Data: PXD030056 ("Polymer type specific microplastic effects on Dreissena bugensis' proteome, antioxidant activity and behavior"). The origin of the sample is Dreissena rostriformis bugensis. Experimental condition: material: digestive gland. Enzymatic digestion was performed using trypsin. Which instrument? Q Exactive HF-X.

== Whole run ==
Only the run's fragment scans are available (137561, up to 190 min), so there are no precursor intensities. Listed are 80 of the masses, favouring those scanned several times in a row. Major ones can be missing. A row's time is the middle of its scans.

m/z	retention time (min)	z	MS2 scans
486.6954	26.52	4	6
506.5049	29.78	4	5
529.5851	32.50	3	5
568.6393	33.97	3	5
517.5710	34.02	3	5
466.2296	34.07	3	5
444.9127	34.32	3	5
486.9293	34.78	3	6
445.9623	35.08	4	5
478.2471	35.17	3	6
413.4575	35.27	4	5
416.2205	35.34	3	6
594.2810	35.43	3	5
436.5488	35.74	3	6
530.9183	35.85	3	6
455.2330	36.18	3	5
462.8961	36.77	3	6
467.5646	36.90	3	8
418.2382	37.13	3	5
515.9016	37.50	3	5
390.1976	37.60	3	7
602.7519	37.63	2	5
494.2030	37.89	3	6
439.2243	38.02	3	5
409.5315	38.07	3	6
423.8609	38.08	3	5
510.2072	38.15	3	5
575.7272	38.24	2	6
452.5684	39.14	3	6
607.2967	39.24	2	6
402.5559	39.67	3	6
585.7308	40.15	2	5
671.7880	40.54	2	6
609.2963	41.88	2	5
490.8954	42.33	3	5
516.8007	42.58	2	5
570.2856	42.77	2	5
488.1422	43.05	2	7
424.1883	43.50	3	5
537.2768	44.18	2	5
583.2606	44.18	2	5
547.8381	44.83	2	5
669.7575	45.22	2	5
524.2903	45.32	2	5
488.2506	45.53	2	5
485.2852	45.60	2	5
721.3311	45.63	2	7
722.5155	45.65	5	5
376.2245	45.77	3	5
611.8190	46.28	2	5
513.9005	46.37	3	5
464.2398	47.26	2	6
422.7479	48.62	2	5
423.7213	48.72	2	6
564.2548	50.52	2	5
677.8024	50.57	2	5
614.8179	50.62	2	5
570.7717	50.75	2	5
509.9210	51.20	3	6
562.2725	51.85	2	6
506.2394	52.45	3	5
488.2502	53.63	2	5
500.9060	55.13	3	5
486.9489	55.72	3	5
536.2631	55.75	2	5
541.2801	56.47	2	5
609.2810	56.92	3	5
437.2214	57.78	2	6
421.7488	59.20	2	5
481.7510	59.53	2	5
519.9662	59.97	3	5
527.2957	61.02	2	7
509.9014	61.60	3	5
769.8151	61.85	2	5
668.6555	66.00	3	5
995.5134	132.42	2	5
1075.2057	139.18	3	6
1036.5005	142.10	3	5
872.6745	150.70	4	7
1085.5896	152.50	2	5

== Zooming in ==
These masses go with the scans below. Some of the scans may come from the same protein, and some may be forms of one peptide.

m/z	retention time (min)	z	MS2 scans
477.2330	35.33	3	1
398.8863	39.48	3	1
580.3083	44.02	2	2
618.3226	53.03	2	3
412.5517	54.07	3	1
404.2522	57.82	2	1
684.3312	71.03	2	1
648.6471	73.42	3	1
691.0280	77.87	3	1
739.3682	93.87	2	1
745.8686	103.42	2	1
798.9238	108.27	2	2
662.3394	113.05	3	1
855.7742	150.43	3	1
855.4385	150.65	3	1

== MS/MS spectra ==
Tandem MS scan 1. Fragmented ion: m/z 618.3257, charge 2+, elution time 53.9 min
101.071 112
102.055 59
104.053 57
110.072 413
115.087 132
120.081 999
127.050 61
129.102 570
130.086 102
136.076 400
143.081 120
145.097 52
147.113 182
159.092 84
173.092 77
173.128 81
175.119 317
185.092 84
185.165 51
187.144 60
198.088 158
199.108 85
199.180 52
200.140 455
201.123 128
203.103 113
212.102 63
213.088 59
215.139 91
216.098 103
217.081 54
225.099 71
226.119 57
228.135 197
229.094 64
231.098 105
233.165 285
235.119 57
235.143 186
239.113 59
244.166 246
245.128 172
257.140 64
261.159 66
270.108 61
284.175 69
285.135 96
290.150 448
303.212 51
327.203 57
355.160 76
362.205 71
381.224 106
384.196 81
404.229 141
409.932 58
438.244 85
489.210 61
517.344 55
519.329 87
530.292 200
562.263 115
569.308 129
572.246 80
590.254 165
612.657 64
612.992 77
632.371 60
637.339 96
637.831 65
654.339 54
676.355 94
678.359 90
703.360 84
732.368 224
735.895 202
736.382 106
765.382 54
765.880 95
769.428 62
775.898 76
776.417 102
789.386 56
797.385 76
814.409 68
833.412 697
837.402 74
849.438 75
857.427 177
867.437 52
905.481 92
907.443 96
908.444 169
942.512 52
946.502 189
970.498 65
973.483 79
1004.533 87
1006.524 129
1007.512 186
Ions assigned:
147.11 y1
244.17 y2
381.22 y3
569.31 y5
732.37 y6
833.41 y7
946.50 y8
143.08 b2
290.15 b3
129.10 y1-H2O
130.09 y1-NH3
115.09 a2
362.21 internal FIT
489.21 internal YSTH
110.07 Imm-H
120.08 Imm-F
136.08 Imm-Y
Suggested sequence: AAFITYSTHPK [very high]
Source protein: VWFA domain-containing protein (DPMN_184267, A0A9D4I4E2, Dreissena polymorpha)

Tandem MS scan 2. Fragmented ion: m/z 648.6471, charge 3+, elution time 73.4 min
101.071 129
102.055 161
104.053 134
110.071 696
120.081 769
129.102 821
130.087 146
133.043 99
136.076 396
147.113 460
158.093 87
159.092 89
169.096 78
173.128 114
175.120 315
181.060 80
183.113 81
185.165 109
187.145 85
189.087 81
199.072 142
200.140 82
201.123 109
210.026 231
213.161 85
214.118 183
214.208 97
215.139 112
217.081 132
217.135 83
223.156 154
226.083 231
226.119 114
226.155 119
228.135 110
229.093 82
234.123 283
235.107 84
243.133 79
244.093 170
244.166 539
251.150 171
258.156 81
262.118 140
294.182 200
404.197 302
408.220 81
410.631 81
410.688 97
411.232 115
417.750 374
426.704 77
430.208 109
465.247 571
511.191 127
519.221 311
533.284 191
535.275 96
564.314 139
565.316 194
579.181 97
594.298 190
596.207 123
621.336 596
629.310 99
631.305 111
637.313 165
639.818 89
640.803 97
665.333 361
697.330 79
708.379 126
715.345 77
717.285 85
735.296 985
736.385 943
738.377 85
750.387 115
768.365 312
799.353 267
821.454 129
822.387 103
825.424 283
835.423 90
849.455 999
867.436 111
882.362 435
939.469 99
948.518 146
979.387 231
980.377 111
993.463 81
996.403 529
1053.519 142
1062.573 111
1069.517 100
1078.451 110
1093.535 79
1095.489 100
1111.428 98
Ions assigned:
147.11 y1
244.17 y2
404.20 y3
519.22 y4
735.30 y6
882.36 y7
996.40 y8
1095.49 y9
228.14 b2
594.30 b6
665.33 b7
736.39 b8
849.46 b9
948.52 b10
1062.57 b11
129.10 y1-H2O
130.09 y1-NH3
226.16 y2-H2O
717.29 y6-H2O
979.39 y8-NH3
1078.45 y9-NH3
631.31 y11-H2O++
200.14 a2
708.38 a8
185.17 internal LV-CO
189.09 internal SE-CO
199.07 internal SE-H2O
213.16 internal LV
214.12 internal VN
217.08 internal SE
234.12 internal NF-CO
235.11 internal FS
262.12 internal NF
101.07 Imm-Q
102.06 Imm-E
110.07 Imm-H
120.08 Imm-F
133.04 Imm-C(cam)
Suggested sequence: VQTHGAAALVNFSEDC(+57.02)PK [very high]
Source protein: Uncharacterized protein (DPMN_136700, A0A9D4G1C6, Dreissena polymorpha)

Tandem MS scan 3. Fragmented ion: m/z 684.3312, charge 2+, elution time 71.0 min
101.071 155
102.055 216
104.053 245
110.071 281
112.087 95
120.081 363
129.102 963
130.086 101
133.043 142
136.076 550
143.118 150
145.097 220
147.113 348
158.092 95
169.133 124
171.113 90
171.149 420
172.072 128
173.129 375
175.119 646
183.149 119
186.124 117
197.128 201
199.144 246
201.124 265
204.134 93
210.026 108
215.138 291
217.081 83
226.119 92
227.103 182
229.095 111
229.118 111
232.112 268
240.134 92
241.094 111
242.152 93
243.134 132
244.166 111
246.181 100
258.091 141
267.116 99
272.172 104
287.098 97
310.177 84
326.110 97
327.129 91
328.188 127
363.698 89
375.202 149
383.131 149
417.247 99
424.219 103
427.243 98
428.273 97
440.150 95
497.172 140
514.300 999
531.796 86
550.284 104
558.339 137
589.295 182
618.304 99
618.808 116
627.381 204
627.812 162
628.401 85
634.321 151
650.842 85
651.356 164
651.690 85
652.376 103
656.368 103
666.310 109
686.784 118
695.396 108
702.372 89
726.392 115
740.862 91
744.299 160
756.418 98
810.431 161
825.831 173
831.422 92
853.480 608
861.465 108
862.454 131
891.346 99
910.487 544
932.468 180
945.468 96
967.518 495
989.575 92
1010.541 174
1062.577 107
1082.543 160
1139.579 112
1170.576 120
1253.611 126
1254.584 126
Ions assigned:
175.12 y1
417.25 y3
514.30 y4
627.38 y5
756.42 y6
853.48 y7
427.24 y7++
910.49 y8
967.52 y9
1082.54 y10
1139.58 y11
1253.61 y13
172.07 b3
229.10 b4
158.09 y1-NH3
618.30 y13-H2O++
618.81 y13-NH3++
383.13 b6-H2O
440.15 b7-H2O
497.17 b8-H2O
287.10 internal GGGD
327.13 internal DGGP
102.06 Imm-E
112.09 Imm-R-NH3
Suggested sequence: GGGGGDGGPELPIER [very high]
Source protein: Fibronectin type III-like domain-containing protein (DPMN_042668, A0A9D4D0X4, Dreissena polymorpha)

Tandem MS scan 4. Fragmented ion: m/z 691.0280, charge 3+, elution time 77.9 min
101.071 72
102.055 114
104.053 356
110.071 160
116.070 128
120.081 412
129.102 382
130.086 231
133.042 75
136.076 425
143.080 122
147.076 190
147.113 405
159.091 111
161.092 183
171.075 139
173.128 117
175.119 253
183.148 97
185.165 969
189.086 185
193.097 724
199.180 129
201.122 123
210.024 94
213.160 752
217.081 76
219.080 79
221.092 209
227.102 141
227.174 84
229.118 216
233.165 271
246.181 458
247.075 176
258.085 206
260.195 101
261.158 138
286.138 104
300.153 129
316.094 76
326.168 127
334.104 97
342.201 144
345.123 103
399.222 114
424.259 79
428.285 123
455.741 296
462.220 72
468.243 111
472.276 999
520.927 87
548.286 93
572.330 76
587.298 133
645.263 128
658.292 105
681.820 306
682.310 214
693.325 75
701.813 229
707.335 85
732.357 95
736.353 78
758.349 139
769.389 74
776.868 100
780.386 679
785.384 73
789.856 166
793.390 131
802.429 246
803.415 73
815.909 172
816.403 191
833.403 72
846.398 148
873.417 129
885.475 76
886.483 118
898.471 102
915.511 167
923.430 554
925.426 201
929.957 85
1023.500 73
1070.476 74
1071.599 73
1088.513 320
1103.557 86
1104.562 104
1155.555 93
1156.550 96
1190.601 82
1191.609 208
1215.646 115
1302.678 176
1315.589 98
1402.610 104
Ions assigned:
147.11 y1
246.18 y2
472.28 y4
587.30 y5
802.43 y7
915.51 y8
1071.60 y10
1215.65 y12
1302.68 y13
780.39 y15++
815.91 y16++
873.42 y17++
929.96 y18++
213.16 b2
769.39 b7
1156.55 b12
129.10 y1-H2O
130.09 y1-NH3
898.47 y8-NH3
185.17 a2
300.15 internal LDA
326.17 internal PEV
342.20 internal LLD
345.12 internal PC(+57.02)S
428.29 internal VISK
102.06 Imm-E
133.04 Imm-C(cam)
Suggested sequence: VLLDAPC(+57.02)SGSGVISKDPEVK [very high]
Source protein: SAM-dependent MTase RsmB/NOP-type domain-containing protein (DPMN_162076, A0A9D4EU86, Dreissena polymorpha)

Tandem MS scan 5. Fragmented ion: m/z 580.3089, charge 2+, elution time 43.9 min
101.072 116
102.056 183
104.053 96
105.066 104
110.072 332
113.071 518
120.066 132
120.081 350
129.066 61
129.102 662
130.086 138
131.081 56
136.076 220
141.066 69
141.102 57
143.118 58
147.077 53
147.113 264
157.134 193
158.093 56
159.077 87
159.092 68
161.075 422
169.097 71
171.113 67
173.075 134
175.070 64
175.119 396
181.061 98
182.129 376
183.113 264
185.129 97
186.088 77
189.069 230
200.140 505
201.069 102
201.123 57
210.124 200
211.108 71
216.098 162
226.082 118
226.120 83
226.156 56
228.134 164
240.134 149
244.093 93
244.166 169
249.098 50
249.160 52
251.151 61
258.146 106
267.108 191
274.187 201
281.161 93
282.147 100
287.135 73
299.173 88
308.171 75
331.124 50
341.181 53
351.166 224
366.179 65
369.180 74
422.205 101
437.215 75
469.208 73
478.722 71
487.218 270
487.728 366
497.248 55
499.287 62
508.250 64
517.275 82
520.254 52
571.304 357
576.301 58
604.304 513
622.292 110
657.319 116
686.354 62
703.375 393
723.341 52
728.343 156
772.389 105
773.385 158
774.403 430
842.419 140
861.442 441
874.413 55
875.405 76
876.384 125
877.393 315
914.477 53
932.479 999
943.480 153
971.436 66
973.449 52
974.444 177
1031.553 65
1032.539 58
Ions assigned:
175.12 y1
274.19 y2
517.28 y4
604.30 y5
703.38 y6
774.40 y7
861.44 y8
932.48 y9
1031.55 y10
228.13 b2
299.17 b3
158.09 y1-NH3
686.35 y6-NH3
914.48 y9-H2O
210.12 b2-H2O
211.11 b2-NH3
281.16 b3-H2O
282.15 b3-NH3
369.18 b4-NH3
101.07 a1
200.14 a2
571.30 parent-H2O++
240.13 internal VAS-H2O
258.15 internal VAS
331.12 internal SNE
102.06 Imm-E
Suggested sequence: QVASAVSNEVR [very high]
Source protein: Fibronectin type III-like domain-containing protein (DPMN_042668, A0A9D4D0X4, Dreissena polymorpha)

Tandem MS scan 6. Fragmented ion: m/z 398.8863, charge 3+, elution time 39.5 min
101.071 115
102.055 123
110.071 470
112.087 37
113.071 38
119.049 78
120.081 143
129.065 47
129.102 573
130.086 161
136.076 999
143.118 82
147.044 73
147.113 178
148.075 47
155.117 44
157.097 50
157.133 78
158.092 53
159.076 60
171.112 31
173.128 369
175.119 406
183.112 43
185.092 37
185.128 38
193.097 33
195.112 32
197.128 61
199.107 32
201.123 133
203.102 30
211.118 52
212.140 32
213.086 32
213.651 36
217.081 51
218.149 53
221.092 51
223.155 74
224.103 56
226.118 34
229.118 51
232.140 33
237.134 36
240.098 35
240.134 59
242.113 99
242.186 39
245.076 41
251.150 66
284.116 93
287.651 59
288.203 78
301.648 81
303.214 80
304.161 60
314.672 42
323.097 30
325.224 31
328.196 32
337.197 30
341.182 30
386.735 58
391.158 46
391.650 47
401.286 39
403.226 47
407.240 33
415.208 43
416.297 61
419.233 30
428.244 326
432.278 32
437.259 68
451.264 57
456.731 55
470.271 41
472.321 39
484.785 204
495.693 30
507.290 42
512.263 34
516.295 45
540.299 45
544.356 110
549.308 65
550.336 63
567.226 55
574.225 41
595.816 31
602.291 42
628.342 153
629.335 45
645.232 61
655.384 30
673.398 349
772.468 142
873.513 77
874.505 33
Ions assigned:
175.12 y1
303.21 y2
416.30 y3
544.36 y4
673.40 y5
772.47 y6
386.74 y6++
873.51 y7
437.26 y7++
516.30 y9++
221.09 b2
158.09 y1-NH3
655.38 y5-H2O
328.20 y5-H2O++
507.29 y9-H2O++
193.10 a2
101.07 Imm-Q
102.06 Imm-E
112.09 Imm-R-NH3
136.08 Imm-Y
Suggested sequence: YGTTVEQIKR [very high]
Source protein: LysM domain-containing protein (DPMN_173087, A0A9D4E3F7, Dreissena polymorpha)

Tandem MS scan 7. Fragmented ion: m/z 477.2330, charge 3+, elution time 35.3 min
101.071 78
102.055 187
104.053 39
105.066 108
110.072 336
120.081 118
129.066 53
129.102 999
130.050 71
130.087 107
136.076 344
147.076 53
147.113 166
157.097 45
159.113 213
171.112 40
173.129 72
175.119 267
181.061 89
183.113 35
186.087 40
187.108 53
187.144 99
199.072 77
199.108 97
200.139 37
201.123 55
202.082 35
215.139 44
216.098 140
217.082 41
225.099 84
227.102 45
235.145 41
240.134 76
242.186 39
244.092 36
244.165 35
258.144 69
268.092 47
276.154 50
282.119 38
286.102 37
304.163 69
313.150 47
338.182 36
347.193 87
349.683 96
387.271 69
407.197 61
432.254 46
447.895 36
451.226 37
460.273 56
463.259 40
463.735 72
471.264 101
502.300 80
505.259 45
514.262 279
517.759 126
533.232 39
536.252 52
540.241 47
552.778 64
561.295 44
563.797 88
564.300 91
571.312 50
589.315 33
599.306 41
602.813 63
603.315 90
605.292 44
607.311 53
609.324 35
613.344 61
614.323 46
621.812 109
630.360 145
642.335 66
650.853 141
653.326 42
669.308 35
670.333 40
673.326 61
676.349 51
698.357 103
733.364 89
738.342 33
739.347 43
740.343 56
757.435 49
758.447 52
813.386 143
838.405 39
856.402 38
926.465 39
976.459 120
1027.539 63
Ions assigned:
175.12 y1
304.16 y2
432.25 y3
561.30 y4
698.36 y5
349.68 y5++
813.39 y6
407.20 y6++
926.47 y7
463.74 y7++
514.26 y8++
563.80 y9++
607.31 y10++
130.05 b1
217.08 b2
505.26 y8-H2O++
199.07 b2-H2O
286.10 b3-H2O
599.31 b6-H2O
102.06 a1
110.07 Imm-H
564.30 y9++ isotope
Suggested sequence: (+42.01)-SSSVTIDHEKER [very high]
Source protein: UDP-N-acetylglucosamine transporter (DPMN_004334, A0A9D4MQM5, Dreissena polymorpha)

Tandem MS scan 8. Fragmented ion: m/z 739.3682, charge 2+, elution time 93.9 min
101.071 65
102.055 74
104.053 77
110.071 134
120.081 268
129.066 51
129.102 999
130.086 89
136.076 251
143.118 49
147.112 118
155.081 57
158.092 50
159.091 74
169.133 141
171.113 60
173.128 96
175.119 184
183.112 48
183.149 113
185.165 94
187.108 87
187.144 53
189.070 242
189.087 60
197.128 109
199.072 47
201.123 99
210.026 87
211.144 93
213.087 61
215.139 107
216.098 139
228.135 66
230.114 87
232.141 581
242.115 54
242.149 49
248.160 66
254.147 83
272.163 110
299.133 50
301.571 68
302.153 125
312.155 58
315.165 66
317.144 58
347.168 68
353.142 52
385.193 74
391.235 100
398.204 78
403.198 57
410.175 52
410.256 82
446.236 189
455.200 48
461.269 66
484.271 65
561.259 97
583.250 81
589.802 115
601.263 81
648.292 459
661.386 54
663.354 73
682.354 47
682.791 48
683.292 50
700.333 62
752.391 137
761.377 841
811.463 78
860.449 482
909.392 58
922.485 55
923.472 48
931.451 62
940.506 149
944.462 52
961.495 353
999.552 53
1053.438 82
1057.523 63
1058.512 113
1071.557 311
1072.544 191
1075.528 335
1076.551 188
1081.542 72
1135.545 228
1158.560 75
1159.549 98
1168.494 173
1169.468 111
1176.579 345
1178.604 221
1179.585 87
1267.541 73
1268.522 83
Ions assigned:
175.12 y1
232.14 y2
347.17 y3
446.24 y4
561.26 y5
648.29 y6
761.38 y7
860.45 y8
961.50 y9
1075.53 y10
1176.58 y11
189.07 b2
302.15 b3
403.20 b4
158.09 y1-NH3
944.46 y9-NH3
1057.52 y10-H2O
1058.51 y10-NH3
1158.56 y11-H2O
1159.55 y11-NH3
385.19 b4-H2O
601.26 b6-NH3
700.33 b7-NH3
299.13 internal TNT-H2O
315.17 internal NTV
317.14 internal TNT
104.05 Imm-M
Suggested sequence: MGITNTVISDVDGR [very high]
Source protein: SAM-dependent MTase RsmB/NOP-type domain-containing protein (DPMN_162076, A0A9D4EU86, Dreissena polymorpha)

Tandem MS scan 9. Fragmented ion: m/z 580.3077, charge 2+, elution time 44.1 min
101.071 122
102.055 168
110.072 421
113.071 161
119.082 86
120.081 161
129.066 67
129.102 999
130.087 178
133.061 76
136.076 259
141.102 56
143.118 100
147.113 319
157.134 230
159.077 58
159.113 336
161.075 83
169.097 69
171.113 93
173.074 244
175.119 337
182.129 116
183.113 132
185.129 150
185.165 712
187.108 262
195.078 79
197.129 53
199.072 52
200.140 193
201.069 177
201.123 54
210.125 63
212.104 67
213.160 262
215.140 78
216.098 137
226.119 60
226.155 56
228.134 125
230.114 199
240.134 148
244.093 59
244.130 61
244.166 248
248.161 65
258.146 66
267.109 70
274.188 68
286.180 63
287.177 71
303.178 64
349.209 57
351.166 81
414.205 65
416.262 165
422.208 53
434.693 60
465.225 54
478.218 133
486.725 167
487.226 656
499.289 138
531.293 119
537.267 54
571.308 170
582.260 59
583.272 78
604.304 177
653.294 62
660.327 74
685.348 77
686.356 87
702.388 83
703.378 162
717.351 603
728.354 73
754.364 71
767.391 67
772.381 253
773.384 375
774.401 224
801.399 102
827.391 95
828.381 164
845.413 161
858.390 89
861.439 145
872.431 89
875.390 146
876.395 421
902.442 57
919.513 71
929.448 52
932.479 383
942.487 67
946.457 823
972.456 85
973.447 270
The same precursor as scan 5 and at about the same time. Shared peaks include scan 5's b2, y1, y2, y5, y6, y7, y8 and y9.
Ions assigned:
175.12 y1
274.19 y2
604.30 y5
703.38 y6
774.40 y7
861.44 y8
932.48 y9
228.13 b2
686.36 y6-NH3
210.13 b2-H2O
101.07 a1
200.14 a2
571.31 parent-H2O++
102.06 Imm-E
Suggested sequence: QVASAVSNEVR [high]
Source protein: Fibronectin type III-like domain-containing protein (DPMN_042668, A0A9D4D0X4, Dreissena polymorpha)
Probably co-isolated: VITQGEDIQR/2 at m/z 579.81, with b2 213.16, y2 303.18, y3 416.26, b5 499.29, y5 660.33, y6 717.35, y7 845.41, y8 946.46

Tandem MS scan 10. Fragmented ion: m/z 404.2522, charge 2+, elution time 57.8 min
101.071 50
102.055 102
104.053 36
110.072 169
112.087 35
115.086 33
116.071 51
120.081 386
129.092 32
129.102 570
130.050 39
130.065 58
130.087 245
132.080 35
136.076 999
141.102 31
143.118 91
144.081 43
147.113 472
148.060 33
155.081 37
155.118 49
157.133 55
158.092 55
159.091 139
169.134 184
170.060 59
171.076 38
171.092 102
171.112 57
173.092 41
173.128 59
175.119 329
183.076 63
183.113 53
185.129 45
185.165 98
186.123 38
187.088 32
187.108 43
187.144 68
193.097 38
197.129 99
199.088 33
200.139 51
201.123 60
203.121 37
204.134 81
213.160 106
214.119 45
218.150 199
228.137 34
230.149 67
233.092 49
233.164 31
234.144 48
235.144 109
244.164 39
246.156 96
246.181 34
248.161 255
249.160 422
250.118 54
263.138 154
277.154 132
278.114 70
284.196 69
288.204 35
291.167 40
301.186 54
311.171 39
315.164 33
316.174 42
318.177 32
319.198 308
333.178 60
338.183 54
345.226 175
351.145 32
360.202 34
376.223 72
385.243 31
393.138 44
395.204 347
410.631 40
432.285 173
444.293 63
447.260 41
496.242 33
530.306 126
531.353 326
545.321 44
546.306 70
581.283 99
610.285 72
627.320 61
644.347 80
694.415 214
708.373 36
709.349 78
Ions assigned: no assignments
Suggested sequence: none found

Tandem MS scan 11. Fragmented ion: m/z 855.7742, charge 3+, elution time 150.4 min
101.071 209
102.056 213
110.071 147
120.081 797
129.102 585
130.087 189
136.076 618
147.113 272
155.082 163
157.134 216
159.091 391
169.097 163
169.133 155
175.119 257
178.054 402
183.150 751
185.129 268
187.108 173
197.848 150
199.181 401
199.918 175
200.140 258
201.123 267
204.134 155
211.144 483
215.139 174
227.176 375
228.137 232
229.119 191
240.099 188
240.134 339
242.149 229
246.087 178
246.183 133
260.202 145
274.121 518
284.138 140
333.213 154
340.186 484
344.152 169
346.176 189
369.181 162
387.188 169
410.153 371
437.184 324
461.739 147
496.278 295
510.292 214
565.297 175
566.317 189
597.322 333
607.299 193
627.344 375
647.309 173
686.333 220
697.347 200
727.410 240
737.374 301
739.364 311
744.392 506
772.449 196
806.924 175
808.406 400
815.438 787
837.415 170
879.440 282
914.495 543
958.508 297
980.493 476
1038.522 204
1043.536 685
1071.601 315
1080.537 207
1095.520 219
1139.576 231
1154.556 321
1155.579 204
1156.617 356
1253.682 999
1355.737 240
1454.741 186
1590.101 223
Ions assigned:
147.11 y1
246.18 y2
333.21 y3
496.28 y4
597.32 y5
744.39 y6
815.44 y7
914.50 y8
1043.54 y9
1156.62 y10
1253.68 y11
627.34 y11++
387.19 b3
697.35 b6
1139.58 b10
129.10 y1-H2O
130.09 y1-NH3
240.13 b2-H2O
369.18 b3-H2O
565.30 b5-H2O
647.31 b12-H2O++
102.06 a1
340.19 internal PLE
510.29 internal PLEVA
120.08 Imm-F
136.08 Imm-Y
Suggested sequence: EKEPVNLDDVTAPLEVAFTYSVK via the M+1 peak [very high]
Source protein: Transmembrane 9 superfamily member (DPMN_183198, A0A9D4I657, Dreissena polymorpha)

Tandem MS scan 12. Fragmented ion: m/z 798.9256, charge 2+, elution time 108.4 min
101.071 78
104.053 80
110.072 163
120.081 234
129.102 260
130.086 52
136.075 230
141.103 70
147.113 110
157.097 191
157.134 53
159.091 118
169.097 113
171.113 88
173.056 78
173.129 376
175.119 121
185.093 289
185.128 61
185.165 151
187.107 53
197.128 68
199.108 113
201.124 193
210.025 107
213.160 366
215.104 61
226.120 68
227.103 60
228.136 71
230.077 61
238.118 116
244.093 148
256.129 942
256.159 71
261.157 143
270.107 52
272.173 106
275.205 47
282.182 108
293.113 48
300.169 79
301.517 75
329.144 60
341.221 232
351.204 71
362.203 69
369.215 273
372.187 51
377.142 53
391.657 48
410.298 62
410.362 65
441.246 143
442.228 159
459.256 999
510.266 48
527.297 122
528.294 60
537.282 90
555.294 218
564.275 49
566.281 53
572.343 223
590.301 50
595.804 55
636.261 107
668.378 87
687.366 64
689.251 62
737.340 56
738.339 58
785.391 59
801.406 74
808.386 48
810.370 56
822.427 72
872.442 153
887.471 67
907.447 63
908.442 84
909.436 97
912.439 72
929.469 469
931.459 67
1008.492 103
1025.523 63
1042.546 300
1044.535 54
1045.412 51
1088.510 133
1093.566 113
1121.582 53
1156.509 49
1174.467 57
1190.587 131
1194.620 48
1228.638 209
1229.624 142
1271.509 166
Ions assigned: no assignments
Suggested sequence: none found

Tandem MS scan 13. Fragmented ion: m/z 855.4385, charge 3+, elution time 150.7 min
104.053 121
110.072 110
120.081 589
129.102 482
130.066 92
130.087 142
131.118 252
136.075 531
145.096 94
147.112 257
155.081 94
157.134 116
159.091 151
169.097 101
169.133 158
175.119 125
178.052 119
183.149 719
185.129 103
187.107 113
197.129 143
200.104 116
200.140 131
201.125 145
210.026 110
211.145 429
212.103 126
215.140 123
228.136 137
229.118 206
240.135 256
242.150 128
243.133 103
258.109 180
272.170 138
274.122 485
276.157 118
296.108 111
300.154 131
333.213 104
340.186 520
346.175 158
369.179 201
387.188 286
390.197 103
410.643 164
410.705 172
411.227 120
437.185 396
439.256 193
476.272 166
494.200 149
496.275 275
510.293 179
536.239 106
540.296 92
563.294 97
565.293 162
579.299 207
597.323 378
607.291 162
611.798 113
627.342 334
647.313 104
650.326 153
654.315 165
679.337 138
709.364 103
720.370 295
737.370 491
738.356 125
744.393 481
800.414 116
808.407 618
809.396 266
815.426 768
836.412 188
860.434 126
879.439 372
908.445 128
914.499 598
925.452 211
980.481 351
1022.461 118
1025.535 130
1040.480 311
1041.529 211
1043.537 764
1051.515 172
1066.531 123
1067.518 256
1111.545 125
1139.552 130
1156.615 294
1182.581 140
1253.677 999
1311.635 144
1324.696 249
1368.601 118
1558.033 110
Ions assigned:
147.11 y1
333.21 y3
496.28 y4
597.32 y5
744.39 y6
815.43 y7
914.50 y8
1043.54 y9
1156.62 y10
1253.68 y11
627.34 y11++
1324.70 y12
387.19 b3
925.45 b8
1040.48 b9
1139.55 b10
1311.64 b12
129.10 y1-H2O
130.09 y1-NH3
1025.54 y9-H2O
240.14 b2-H2O
369.18 b3-H2O
565.29 b5-H2O
679.34 b6-H2O
908.45 b8-NH3
1022.46 b9-H2O
611.80 b11-H2O++
647.31 b12-H2O++
169.10 internal AP
169.13 internal PV-CO
183.15 internal PL-CO
187.11 internal SV
197.13 internal PV
200.14 internal NL-CO
201.13 internal VT
211.15 internal PL
215.14 internal LE-CO
228.14 internal NL
229.12 internal LD
243.13 internal LE
300.15 internal EVA
340.19 internal PLE
439.26 internal PLEV
510.29 internal PLEVA
120.08 Imm-F
136.08 Imm-Y
Suggested sequence: EKEPVNLDDVTAPLEVAFTYSVK [very high]
Source protein: Transmembrane 9 superfamily member (DPMN_183198, A0A9D4I657, Dreissena polymorpha)
Probably co-isolated: LC(+57.02)YVALDFEQEM(+15.99)ATAASSSSLEK/3 at m/z 856.06, with b2 274.12, y2 276.16, b3 437.19, y4 476.27, b5 607.29, b6 720.37, y7 737.37, y8 808.41, y9 879.44, y10 980.48, b11 1368.60

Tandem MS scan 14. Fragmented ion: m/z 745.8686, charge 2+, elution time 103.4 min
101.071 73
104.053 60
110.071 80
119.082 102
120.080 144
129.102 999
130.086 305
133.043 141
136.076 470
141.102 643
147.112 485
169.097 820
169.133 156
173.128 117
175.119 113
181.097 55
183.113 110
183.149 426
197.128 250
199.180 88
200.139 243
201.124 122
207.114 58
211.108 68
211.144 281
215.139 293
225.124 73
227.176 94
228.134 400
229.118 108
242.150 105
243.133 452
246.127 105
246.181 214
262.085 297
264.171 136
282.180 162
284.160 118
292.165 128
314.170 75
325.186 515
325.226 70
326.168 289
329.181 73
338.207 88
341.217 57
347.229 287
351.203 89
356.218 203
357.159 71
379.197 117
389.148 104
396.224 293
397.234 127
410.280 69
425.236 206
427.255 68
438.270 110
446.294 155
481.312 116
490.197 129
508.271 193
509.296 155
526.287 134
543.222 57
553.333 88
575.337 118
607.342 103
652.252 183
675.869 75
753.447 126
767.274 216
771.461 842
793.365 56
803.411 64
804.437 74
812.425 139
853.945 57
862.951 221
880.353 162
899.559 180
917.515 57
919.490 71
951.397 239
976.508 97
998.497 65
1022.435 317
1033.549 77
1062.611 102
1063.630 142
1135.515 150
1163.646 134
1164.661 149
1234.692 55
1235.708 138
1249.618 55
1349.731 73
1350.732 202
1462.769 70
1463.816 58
Ions assigned:
147.11 y1
652.25 y5
767.27 y6
880.35 y7
951.40 y8
1022.44 y9
1135.52 y10
243.13 b2
356.22 b3
129.10 y1-H2O
130.09 y1-NH3
200.14 y2-H2O
201.12 y2-NH3
225.12 b2-H2O
338.21 b3-H2O
215.14 a2
133.04 Imm-C(cam)
Suggested sequence: ELLLAAIDC(+57.02)C(+57.02)NAK [moderate]; else ELLIAAIDC(+57.02)C(+57.02)NAK [very low]
Mass alone cannot separate the I and L versions.
Source protein: SAM-dependent MTase RsmB/NOP-type domain-containing protein (DPMN_162076, A0A9D4EU86, Dreissena polymorpha)

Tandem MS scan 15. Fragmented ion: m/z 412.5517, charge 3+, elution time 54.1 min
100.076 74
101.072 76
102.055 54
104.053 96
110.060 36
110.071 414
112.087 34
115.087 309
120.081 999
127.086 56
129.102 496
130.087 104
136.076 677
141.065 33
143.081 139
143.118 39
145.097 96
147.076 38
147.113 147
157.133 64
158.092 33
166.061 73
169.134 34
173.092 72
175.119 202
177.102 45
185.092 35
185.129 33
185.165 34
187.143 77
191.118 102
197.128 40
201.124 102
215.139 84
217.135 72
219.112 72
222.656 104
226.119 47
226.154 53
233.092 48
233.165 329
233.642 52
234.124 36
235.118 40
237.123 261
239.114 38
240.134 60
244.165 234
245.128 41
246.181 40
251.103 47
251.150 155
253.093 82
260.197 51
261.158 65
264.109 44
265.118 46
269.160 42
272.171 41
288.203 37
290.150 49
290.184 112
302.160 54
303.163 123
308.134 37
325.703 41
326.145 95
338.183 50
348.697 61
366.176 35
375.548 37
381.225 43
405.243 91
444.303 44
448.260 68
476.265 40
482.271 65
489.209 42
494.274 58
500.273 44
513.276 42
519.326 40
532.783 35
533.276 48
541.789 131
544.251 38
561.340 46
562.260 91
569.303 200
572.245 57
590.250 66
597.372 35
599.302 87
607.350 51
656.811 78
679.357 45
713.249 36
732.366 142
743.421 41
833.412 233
The same neutral mass as scan 1, in a different charge state and at about the same time. The peaks in common include scan 1's b2, b3, y1, y2, y3, y5, y6 and y7.
Ions assigned:
147.11 y1
244.17 y2
381.23 y3
191.12 y3++
482.27 y4
569.30 y5
732.37 y6
833.41 y7
143.08 b2
290.15 b3
129.10 y1-H2O
130.09 y1-NH3
226.15 y2-H2O
115.09 a2
308.13 internal STH-H2O
326.15 internal STH
489.21 internal YSTH
110.07 Imm-H
120.08 Imm-F
136.08 Imm-Y
Suggested sequence: AAFITYSTHPK [very high]
Source protein: VWFA domain-containing protein (DPMN_184267, A0A9D4I4E2, Dreissena polymorpha)

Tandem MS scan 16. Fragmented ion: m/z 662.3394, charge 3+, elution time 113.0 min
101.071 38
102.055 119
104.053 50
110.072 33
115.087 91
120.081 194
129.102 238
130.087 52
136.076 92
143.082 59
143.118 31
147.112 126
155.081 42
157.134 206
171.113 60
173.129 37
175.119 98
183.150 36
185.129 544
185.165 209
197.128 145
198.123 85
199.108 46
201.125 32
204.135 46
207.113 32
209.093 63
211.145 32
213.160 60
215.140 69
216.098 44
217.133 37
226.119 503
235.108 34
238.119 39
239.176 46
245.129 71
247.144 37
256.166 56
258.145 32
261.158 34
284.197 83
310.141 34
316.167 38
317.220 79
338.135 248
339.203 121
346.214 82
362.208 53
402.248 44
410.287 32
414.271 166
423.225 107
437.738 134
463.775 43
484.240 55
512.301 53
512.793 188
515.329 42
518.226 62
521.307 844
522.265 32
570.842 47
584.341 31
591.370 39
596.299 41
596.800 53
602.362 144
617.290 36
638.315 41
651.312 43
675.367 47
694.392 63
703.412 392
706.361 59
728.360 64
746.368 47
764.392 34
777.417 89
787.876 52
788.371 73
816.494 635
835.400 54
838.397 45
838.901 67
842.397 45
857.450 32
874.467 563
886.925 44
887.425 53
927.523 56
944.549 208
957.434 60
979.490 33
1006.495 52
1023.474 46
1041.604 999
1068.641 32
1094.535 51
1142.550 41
Ions assigned:
147.11 y1
423.23 y3
638.32 y5
842.40 y7
957.43 y8
1142.55 y10
787.88 y14++
838.40 y15++
886.93 y16++
213.16 b2
129.10 y1-H2O
130.09 y1-NH3
258.15 y2-H2O
185.17 a2
102.06 Imm-E
120.08 Imm-F
788.37 y14++ isotope
838.90 y15++ isotope
887.43 y16++ isotope
Suggested sequence: LVPTGLDFGKDGFTNFEK [high]
Source protein: SAM-dependent MTase RsmB/NOP-type domain-containing protein (DPMN_162076, A0A9D4EU86, Dreissena polymorpha)

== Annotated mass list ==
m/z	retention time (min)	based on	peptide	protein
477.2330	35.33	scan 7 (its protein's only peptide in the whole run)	(+42.01)-SSSVTIDHEKER	UDP-N-acetylglucosamine transporter (A0A9D4MQM5) (rests on one peptide)
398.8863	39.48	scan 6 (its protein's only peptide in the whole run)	YGTTVEQIKR	LysM domain-containing protein (A0A9D4E3F7) (rests on one peptide)
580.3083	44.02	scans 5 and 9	QVASAVSNEVR	Fibronectin type III-like domain-containing protein (A0A9D4D0X4)
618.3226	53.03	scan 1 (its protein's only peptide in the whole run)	AAFITYSTHPK	VWFA domain-containing protein (A0A9D4I4E2) (rests on one peptide)
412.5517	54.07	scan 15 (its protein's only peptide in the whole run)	AAFITYSTHPK	VWFA domain-containing protein (A0A9D4I4E2) (rests on one peptide)
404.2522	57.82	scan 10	unknown	-
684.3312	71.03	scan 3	GGGGGDGGPELPIER	Fibronectin type III-like domain-containing protein (A0A9D4D0X4)
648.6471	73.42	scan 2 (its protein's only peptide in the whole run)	VQTHGAAALVNFSEDC(+57.02)PK	Uncharacterized protein (A0A9D4G1C6) (rests on one peptide)
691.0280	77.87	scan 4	VLLDAPC(+57.02)SGSGVISKDPEVK	SAM-dependent MTase RsmB/NOP-type domain-containing protein (A0A9D4EU86)
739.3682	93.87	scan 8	MGITNTVISDVDGR	SAM-dependent MTase RsmB/NOP-type domain-containing protein (A0A9D4EU86)
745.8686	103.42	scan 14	ELLLAAIDC(+57.02)C(+57.02)NAK (I or L uncertain)	SAM-dependent MTase RsmB/NOP-type domain-containing protein (A0A9D4EU86)
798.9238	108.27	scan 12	unknown	-
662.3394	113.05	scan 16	LVPTGLDFGKDGFTNFEK	SAM-dependent MTase RsmB/NOP-type domain-containing protein (A0A9D4EU86)
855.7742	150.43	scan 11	EKEPVNLDDVTAPLEVAFTYSVK via the M+1 peak	Transmembrane 9 superfamily member (A0A9D4I657)
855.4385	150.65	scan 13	EKEPVNLDDVTAPLEVAFTYSVK	Transmembrane 9 superfamily member (A0A9D4I657)

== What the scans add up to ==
- Scans 3, 5 and 9: 2 peptides of Fibronectin type III-like domain-containing protein (DPMN_042668, A0A9D4D0X4, Dreissena polymorpha). These scans cover residues 51-65 and 106-116 of its 703 residues.
- Scans 4, 8, 14 and 16: 4 peptides of SAM-dependent MTase RsmB/NOP-type domain-containing protein (DPMN_162076, A0A9D4EU86, Dreissena polymorpha). These scans cover residues 42-55, 67-86, 103-115 and 149-166 of its 352 residues.